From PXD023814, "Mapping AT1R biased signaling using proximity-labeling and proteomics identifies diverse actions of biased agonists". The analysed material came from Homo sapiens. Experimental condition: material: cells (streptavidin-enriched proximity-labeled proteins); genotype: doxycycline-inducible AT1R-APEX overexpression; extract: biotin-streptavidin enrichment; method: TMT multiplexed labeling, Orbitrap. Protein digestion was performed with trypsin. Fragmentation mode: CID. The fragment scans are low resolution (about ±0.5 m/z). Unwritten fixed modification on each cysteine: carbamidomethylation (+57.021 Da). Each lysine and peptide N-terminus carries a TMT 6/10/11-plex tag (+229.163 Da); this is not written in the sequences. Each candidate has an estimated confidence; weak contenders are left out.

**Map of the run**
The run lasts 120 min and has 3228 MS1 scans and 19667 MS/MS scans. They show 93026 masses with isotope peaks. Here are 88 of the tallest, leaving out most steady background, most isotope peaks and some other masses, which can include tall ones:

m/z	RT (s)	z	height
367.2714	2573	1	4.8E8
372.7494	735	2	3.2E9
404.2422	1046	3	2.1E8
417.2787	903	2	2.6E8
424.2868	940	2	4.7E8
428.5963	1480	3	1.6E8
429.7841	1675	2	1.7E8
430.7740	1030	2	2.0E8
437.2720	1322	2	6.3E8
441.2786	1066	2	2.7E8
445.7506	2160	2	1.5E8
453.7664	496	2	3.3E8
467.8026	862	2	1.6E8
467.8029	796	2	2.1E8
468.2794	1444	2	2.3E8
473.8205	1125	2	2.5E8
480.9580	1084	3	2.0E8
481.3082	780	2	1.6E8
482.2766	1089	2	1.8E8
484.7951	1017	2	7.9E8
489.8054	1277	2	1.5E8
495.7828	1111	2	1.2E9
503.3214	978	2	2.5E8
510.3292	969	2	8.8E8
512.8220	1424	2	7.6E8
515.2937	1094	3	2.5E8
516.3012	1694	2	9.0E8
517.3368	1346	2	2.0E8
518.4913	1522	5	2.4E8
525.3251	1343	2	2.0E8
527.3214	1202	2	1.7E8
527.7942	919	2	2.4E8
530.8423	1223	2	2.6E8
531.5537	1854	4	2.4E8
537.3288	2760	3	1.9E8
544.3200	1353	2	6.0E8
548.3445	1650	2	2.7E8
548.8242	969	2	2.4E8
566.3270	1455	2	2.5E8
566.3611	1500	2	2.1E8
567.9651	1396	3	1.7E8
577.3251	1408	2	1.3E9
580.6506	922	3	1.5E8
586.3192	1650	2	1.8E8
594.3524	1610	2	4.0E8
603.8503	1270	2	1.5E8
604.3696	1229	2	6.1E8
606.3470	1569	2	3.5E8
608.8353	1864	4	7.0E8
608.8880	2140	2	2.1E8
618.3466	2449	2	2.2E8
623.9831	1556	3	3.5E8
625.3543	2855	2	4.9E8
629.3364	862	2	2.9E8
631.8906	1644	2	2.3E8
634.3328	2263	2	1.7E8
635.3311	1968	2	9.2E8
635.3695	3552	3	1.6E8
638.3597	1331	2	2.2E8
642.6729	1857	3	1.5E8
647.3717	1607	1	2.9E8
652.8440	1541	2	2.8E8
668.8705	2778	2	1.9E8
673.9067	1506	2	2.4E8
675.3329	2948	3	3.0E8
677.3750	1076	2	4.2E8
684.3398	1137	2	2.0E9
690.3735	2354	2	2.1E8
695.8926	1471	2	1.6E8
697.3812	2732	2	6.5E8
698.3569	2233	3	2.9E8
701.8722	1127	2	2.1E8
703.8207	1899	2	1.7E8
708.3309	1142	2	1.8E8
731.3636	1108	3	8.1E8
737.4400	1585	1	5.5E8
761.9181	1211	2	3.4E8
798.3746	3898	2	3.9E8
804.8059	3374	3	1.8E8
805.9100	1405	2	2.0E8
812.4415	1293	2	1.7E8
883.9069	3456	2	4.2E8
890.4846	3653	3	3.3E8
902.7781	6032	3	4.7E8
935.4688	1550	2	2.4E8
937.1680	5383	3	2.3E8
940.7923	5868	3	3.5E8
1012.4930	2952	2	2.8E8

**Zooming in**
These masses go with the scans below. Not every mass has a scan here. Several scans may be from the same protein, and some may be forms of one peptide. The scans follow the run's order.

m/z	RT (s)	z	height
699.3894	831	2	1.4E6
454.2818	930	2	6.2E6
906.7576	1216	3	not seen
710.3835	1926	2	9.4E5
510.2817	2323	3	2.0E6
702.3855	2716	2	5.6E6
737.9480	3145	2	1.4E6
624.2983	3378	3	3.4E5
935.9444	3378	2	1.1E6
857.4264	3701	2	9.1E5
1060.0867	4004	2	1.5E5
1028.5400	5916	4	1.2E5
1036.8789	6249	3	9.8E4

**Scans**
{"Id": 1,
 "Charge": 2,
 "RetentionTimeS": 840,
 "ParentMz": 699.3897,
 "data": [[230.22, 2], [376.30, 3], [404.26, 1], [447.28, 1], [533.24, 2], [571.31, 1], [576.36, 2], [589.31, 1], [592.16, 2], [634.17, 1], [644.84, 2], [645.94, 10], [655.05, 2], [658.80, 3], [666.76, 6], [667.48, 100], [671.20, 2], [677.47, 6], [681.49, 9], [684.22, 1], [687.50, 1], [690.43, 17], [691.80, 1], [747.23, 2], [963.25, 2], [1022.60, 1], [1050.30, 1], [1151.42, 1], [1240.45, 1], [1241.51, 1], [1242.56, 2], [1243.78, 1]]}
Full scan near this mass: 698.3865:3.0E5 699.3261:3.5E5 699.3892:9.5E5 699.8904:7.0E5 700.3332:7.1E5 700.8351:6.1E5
Interpretation: SSETM[+15.9949]QLK (confidence 0.90)
From: Y+L amino acid transporter 2 (SLC7A6, Q92536)
Explained peaks: 690.43 = p-H2O^2

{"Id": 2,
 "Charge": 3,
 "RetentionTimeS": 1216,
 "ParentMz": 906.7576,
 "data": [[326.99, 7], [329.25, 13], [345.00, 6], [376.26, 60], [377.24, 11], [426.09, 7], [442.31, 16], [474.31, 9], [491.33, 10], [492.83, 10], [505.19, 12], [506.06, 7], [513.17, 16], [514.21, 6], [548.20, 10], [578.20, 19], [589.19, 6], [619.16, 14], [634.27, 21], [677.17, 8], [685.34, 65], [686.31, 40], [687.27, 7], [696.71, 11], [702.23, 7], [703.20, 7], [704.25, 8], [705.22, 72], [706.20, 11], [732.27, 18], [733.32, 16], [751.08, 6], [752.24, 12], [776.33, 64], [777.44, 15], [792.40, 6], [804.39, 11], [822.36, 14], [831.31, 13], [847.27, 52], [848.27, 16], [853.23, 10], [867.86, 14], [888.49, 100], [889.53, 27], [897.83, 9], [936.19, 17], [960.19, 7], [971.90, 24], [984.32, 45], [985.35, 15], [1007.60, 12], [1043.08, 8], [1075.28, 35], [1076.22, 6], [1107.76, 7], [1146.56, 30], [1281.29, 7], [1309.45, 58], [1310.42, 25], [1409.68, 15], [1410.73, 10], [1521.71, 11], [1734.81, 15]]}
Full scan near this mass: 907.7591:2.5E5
Interpretation: DENNEEDAYPDNVHAAAEEK (confidence 0.99)
From: Cationic amino acid transporter 2 (SLC7A2, P52569)
Explained peaks: 376.26 = y1, 505.19 = y2, 634.27 = y3, 705.22 = y4, 776.33 = y5, 847.27 = y6, 984.32 = y7, 492.83 = y7^2, 1409.68 = y11, 822.36 = y13^2, 345.00 = b1, 474.31 = b2, 702.23 = b4, 831.31 = b5, 960.19 = b6, 1075.28 = b7, 1146.56 = b8, 1309.45 = b9, 704.25 = b10^2, 1521.71 = b11, 1734.81 = b13, 867.86 = b13^2, 971.90 = b15^2, 1007.60 = b16^2, 1043.08 = b17^2, 1107.76 = b18^2, 685.34 = b4-NH3, 752.24 = b11-H2O^2, 936.19 = b14^2 or y15-NH3^2, 377.24 = y1 M+1, 706.20 = y4 M+1, 777.44 = y5 M+1, 848.27 = y6 M+1, 985.35 = y7 M+1, 1076.22 = b7 M+1, 1310.42 = b9 M+1, 1410.73 = y11 M+1

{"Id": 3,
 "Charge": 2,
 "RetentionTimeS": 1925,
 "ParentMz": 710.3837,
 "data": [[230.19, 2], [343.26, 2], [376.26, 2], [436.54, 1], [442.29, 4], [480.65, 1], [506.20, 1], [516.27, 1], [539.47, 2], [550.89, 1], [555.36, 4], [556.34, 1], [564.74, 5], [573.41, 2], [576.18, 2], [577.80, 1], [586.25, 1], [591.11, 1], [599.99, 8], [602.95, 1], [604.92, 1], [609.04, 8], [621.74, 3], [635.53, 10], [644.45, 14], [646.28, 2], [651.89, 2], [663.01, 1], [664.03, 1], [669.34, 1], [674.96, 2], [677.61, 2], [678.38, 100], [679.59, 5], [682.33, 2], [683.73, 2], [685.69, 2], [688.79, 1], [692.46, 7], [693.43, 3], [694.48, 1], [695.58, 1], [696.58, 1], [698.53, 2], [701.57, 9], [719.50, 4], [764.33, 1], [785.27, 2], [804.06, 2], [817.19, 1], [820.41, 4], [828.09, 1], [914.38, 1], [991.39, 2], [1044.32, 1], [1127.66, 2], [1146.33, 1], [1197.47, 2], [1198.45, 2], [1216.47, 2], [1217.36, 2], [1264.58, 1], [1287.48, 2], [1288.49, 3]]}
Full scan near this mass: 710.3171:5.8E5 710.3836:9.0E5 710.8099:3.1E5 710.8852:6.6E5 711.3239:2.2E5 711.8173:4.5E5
Interpretation: M[+15.9949]EEFVYK (confidence 0.90)
From: Adiponectin receptor protein 1 (ADIPOR1, Q96A54)
Explained peaks: 539.47 = y2, 635.53 = b3, 701.57 = p-H2O^2

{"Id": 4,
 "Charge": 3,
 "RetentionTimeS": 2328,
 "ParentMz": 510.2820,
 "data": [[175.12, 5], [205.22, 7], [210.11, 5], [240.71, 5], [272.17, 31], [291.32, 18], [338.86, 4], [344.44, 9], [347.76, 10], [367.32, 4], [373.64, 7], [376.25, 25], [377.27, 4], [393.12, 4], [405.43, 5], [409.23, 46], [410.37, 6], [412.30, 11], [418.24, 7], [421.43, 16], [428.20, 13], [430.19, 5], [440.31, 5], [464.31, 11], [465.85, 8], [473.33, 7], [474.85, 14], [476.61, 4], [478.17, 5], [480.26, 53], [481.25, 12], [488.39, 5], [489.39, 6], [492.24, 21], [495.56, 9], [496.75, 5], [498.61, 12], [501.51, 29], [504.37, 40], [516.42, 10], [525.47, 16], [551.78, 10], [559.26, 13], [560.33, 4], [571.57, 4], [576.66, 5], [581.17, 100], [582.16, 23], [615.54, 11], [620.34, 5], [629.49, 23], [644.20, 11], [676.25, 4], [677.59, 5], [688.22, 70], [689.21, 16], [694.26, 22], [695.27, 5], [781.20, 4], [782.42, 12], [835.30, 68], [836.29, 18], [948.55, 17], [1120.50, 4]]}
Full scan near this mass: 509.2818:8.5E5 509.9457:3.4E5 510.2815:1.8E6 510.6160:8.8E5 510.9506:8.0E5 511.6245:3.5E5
Interpretation: LSEEFLTAHPR (confidence 0.99)
From: Tubulin-specific chaperone E (TBCE, Q15813)
Explained peaks: 175.12 = y1, 272.17 = y2, 409.23 = y3, 205.22 = y3^2, 480.26 = y4, 240.71 = y4^2, 581.17 = y5, 291.32 = y5^2, 694.26 = y6, 347.76 = y6^2, 421.43 = y7^2, 367.32 = y9^3, 430.19 = b2, 559.26 = b3, 688.22 = b4, 835.30 = b5, 418.24 = b5^2, 948.55 = b6, 474.85 = b6^2, 525.47 = b7^2, 1120.50 = b8, 629.49 = b9^2, 465.85 = b6-H2O^2, 516.42 = b7-H2O^2, 551.78 = b8-H2O^2, 620.34 = b9-H2O^2, 412.30 = b2-H2O or y7-H2O^2, 504.37 = p-H2O^3, 410.37 = y3 M+1, 481.25 = y4 M+1, 560.33 = b3 M+1, 582.16 = y5 M+1, 689.21 = b4 M+1, 695.27 = y6 M+1, 836.29 = b5 M+1

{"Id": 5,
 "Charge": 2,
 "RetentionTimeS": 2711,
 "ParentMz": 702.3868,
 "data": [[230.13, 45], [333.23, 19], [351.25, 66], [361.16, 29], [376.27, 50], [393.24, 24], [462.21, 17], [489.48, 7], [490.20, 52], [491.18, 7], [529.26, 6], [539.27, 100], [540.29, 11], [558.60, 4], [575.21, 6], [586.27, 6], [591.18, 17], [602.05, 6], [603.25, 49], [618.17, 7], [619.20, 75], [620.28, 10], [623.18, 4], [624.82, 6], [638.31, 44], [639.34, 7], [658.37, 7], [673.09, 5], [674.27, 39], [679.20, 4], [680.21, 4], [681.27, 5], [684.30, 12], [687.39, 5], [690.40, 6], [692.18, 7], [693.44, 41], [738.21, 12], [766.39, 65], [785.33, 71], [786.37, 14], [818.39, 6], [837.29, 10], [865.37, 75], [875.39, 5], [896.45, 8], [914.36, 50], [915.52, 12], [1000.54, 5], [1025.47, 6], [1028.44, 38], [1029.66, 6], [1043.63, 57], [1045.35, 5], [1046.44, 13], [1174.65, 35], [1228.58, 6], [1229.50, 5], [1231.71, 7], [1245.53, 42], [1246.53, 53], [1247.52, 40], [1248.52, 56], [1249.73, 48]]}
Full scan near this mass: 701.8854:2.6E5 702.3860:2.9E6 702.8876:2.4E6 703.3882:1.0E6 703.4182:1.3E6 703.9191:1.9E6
Interpretation: MEEFVYK (confidence 0.99)
From: Adiponectin receptor protein 1 (ADIPOR1, Q96A54)
Explained peaks: 376.27 = y1, 539.27 = y2, 638.31 = y3, 785.33 = y4, 393.24 = y4^2, 914.36 = y5, 1043.63 = y6, 361.16 = b1, 490.20 = b2, 619.20 = b3, 766.39 = b4, 865.37 = b5, 1028.44 = b6, 896.45 = y5-H2O, 1025.47 = y6-H2O, 333.23 = a1, 462.21 = a2, 591.18 = a3, 837.29 = a5, 1000.54 = a6, 693.44 = p-H2O^2, 491.18 = b2 M+1, 540.29 = y2 M+1, 620.28 = b3 M+1, 639.34 = y3 M+1, 786.37 = y4 M+1, 915.52 = y5 M+1

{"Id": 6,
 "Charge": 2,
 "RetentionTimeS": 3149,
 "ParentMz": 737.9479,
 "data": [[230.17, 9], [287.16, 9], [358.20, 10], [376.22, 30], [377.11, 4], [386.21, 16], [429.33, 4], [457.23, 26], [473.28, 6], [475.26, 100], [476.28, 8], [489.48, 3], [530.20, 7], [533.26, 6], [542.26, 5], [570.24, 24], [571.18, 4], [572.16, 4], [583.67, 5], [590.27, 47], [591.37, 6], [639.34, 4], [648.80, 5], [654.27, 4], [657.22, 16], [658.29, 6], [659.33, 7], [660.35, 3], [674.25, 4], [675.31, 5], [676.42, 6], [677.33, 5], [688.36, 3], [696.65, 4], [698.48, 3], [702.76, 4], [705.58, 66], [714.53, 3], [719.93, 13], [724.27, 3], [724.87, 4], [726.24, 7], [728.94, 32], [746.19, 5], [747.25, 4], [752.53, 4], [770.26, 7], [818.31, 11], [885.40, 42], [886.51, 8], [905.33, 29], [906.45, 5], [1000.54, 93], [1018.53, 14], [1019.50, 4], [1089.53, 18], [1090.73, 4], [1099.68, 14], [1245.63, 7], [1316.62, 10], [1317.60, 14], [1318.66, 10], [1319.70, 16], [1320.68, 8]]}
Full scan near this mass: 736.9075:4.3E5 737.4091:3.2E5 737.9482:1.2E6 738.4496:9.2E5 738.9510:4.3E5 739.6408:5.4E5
Interpretation: GVALSLDDVK (confidence 0.99)
From: Acid-sensing ion channel 1 (ASIC1, P78348)
Explained peaks: 376.22 = y1, 475.26 = y2, 590.27 = y3, 818.31 = y5, 905.33 = y6, 1018.53 = y7, 1089.53 = y8, 287.16 = b1, 386.21 = b2, 457.23 = b3, 570.24 = b4, 657.22 = b5, 885.40 = b7, 1000.54 = b8, 1099.68 = b9, 688.36 = y4-NH3, 639.34 = b5-H2O, 752.53 = b6-H2O, 429.33 = a3, 542.26 = a4, 358.20 = a2 or y1-H2O, 728.94 = p-H2O^2, 377.11 = y1 M+1, 476.28 = y2 M+1, 571.18 = b4 M+1, 591.37 = y3 M+1, 658.29 = b5 M+1, 886.51 = b7 M+1, 906.45 = y6 M+1, 1019.50 = y7 M+1, 1090.73 = y8 M+1

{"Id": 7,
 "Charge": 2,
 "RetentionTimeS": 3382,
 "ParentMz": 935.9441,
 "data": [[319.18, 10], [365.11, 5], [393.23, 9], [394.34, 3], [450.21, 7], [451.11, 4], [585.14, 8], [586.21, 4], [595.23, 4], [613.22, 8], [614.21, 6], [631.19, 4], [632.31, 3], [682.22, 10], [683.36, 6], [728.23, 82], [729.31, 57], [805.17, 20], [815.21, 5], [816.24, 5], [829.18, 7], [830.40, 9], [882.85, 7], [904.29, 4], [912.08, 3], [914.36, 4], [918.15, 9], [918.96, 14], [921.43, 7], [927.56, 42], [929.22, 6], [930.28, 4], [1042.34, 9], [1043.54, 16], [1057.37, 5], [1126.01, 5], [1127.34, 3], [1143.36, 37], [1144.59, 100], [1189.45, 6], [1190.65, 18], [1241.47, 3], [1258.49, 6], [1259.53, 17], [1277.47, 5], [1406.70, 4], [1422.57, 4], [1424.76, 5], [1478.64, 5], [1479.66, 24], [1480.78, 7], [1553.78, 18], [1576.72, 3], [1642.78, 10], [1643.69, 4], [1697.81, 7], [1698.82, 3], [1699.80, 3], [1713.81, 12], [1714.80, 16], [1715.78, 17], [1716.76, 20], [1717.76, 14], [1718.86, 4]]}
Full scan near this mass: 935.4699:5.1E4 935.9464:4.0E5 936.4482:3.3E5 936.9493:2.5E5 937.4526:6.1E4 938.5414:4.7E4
Interpretation: YGYDSNLFSFESGR (confidence 0.99)
From: Fibroblast growth factor receptor substrate 2 (FRS2, Q8WU20) (or a close relative)
Explained peaks: 319.18 = y3, 682.22 = y6, 829.18 = y7, 1143.36 = y10, 1478.64 = y13, 393.23 = b1, 450.21 = b2, 613.22 = b3, 728.23 = b4, 815.21 = b5, 929.22 = b6, 1042.34 = b7, 1189.45 = b8, 1241.47 = y11-NH3, 1259.53 = b9-NH3, 1406.70 = b10-NH3, 365.11 = a1, 585.14 = a3, 930.28 = b6 M+1

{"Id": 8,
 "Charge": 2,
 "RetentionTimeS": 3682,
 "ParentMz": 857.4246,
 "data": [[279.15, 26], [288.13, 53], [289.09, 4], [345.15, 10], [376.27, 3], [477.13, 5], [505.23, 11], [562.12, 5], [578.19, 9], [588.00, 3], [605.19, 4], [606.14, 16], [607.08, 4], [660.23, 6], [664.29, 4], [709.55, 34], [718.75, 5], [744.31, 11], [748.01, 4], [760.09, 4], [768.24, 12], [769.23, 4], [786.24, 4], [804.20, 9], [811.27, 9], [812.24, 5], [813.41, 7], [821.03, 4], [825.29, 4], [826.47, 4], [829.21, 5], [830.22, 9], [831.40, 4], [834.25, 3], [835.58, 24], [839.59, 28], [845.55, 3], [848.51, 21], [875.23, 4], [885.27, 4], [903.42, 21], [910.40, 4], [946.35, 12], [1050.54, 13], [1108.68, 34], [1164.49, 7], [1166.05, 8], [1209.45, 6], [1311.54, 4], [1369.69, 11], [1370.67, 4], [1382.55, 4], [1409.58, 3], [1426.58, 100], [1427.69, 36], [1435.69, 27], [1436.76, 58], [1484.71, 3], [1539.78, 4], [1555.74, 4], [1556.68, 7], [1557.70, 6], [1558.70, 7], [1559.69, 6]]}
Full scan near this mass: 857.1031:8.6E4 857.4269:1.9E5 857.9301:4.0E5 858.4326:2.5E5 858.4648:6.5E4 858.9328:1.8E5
Interpretation: DCTPTVFNFDIR (confidence 0.99)
From: Fibroblast growth factor receptor substrate 2 (FRS2, Q8WU20)
Explained peaks: 288.13 = y2, 664.29 = y5, 811.27 = y6, 910.40 = y7, 1108.68 = y9, 1209.45 = y10, 605.19 = y10^2, 1369.69 = y11, 345.15 = b1, 505.23 = b2, 606.14 = b3, 804.20 = b5, 903.42 = b6, 1050.54 = b7, 1164.49 = b8, 1311.54 = b9, 1426.58 = b10, 1539.78 = b11, 786.24 = b5-H2O, 885.27 = b6-H2O, 1409.58 = b10-NH3, 477.13 = a2, 578.19 = a3, 848.51 = p-H2O^2, 607.08 = b3 M+1, 812.24 = y6 M+1, 1370.67 = y11 M+1, 1427.69 = b10 M+1

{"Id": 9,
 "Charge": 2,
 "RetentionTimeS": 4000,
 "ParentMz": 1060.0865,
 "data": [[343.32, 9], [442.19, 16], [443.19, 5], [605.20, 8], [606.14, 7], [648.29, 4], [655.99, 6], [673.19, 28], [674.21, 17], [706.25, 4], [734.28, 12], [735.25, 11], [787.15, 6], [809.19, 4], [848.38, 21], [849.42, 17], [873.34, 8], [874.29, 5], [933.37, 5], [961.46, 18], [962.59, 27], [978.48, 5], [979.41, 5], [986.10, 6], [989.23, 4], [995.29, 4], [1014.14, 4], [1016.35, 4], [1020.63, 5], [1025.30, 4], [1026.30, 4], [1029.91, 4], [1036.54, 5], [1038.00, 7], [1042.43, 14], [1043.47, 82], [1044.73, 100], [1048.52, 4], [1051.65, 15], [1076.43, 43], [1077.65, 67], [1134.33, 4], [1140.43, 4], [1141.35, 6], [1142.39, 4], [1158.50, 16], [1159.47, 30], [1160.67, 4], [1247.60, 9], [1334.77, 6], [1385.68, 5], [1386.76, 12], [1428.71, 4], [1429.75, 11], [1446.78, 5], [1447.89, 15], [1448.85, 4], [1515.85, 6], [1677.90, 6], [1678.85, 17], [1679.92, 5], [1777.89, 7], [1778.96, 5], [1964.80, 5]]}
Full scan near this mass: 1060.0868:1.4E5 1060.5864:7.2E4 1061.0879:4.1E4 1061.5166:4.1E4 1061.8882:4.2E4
Interpretation: LVYENIN[+0.9840]GLSIPSASGVR (confidence 0.99)
From: Fibroblast growth factor receptor substrate 2 (FRS2, Q8WU20)
Explained peaks: 673.19 = y7, 873.34 = y9, 1043.47 = y11, 1158.50 = y12, 1385.68 = y14, 343.32 = b1, 442.19 = b2, 605.20 = b3, 734.28 = b4, 848.38 = b5, 961.46 = b6, 1076.43 = b7, 1446.78 = b11, 1140.43 = y12-H2O, 1428.71 = b11-H2O, 1429.75 = b11-NH3, 706.25 = a4, 933.37 = a6, 1048.52 = a7, 443.19 = b2 M+1, 874.29 = y9 M+1

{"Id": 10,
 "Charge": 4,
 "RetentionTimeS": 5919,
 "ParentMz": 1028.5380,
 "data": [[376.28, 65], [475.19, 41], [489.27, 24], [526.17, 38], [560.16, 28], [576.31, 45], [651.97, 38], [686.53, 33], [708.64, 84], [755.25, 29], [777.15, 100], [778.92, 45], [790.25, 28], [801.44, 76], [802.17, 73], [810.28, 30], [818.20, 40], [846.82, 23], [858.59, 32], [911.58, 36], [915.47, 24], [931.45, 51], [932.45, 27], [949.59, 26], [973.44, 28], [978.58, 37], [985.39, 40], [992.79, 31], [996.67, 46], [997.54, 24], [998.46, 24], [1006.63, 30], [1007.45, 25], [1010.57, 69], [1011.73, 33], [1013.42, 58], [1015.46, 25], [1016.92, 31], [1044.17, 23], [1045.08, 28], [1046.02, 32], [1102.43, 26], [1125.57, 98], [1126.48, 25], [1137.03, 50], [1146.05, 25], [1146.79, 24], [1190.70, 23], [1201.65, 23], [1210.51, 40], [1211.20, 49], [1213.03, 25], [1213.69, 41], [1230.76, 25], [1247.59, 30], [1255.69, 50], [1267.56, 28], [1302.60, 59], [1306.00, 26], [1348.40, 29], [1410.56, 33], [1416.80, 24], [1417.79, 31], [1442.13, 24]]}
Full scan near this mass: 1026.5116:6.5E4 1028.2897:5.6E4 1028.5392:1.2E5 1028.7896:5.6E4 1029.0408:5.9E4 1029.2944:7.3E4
Interpretation: CVAGCPGLEELYLESN[+0.9840]NIFISERPTDVLQTVK (confidence 0.35); or CVAGCPGLEELYLESNNIFISERPTDVLQ[+0.9840]TVK (confidence 0.35); or CVAGCPGLEELYLESNN[+0.9840]IFISERPTDVLQTVK (confidence 0.05); or none of these (confidence 0.25)
The fragments leave the site open.
From: Tubulin-specific chaperone E (TBCE, Q15813), if the peptide is right
Explained peaks, taking the likeliest candidate: 376.28 = y1, 475.19 = y2, 576.31 = y3, 1045.08 = y16^2, 1102.43 = y17^2, 1146.05 = y18^2, 1210.51 = y19^2, 1267.56 = y20^2, 489.27 = b2, 560.16 = b3, 1302.60 = b10, 1125.57 = b18^2, 1255.69 = b20^2, 1442.13 = b23^2, 1201.65 = y19-H2O^2, 931.45 = b7 or y14^2

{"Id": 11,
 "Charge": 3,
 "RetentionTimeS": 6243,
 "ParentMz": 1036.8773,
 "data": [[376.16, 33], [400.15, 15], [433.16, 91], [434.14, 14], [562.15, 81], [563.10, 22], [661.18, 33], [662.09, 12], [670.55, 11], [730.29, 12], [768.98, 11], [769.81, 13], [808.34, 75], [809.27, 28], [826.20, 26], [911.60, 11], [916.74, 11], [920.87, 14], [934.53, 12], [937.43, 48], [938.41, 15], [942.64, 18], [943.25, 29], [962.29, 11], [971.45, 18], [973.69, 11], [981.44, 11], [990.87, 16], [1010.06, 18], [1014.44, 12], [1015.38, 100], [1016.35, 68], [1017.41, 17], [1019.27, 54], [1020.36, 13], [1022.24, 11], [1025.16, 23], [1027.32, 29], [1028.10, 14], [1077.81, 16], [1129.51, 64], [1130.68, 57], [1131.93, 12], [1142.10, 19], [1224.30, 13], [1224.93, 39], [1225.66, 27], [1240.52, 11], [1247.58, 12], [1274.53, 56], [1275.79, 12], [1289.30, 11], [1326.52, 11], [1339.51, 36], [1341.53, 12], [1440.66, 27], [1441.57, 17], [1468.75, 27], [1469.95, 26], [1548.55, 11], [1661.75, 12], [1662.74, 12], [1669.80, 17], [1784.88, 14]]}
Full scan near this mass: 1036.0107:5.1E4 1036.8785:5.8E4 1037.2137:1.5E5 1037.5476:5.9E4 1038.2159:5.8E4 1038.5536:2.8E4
Interpretation: AVTTQDAVNPIESLDTWTEFVEGK (confidence 0.99)
From: Vascular endothelial growth factor receptor 3 (FLT4, P35916)
Explained peaks: 376.16 = y1, 433.16 = y2, 562.15 = y3, 661.18 = y4, 808.34 = y5, 937.43 = y6, 1440.66 = y10, 990.87 = y15^2, 400.15 = b2, 730.29 = b5, 1015.38 = b8, 1129.51 = b9, 1339.51 = b11, 1468.75 = b12, 943.25 = b16^2, 1224.93 = b20^2, 1274.53 = b21^2, 981.44 = y15-H2O^2, 1142.10 = b19-H2O^2, 434.14 = y2 M+1, 563.10 = y3 M+1, 662.09 = y4 M+1, 809.27 = y5 M+1, 938.41 = y6 M+1, 1016.35 = b8 M+1, 1130.68 = b9 M+1, 1441.57 = y10 M+1, 1469.95 = b12 M+1

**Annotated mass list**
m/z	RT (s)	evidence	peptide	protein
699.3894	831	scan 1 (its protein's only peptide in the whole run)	SSETM[+15.9949]QLK	SLC7A6 (rests on one peptide)
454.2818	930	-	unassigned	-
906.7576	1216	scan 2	DENNEEDAYPDNVHAAAEEK	SLC7A2
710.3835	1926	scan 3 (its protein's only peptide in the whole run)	M[+15.9949]EEFVYK	ADIPOR1 (rests on one peptide)
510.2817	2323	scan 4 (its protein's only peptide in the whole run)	LSEEFLTAHPR	TBCE (rests on one peptide)
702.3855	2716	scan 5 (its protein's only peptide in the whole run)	MEEFVYK	ADIPOR1 (rests on one peptide)
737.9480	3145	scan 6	GVALSLDDVK	ASIC1
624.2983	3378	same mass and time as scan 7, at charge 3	YGYDSNLFSFESGR	FRS2 (or a close relative)
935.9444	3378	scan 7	YGYDSNLFSFESGR	FRS2 (or a close relative)
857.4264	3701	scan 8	DCTPTVFNFDIR	FRS2
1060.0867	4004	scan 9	LVYENIN[+0.9840]GLSIPSASGVR	FRS2
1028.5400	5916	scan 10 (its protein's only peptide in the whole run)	CVAGCPGLEELYLESN[+0.9840]NIFISERPTDVLQTVK (only a guess)	TBCE, if the peptide is right (rests on one peptide)
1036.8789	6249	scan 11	AVTTQDAVNPIESLDTWTEFVEGK	FLT4

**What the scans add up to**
- Scans 7, 8 and 9: 3 peptides of Fibroblast growth factor receptor substrate 2 (FRS2, Q8WU20). These scans cover residues 65-78, 304-321 and 414-425 of its 508 residues. 1 of the peptides could also come from a close relative.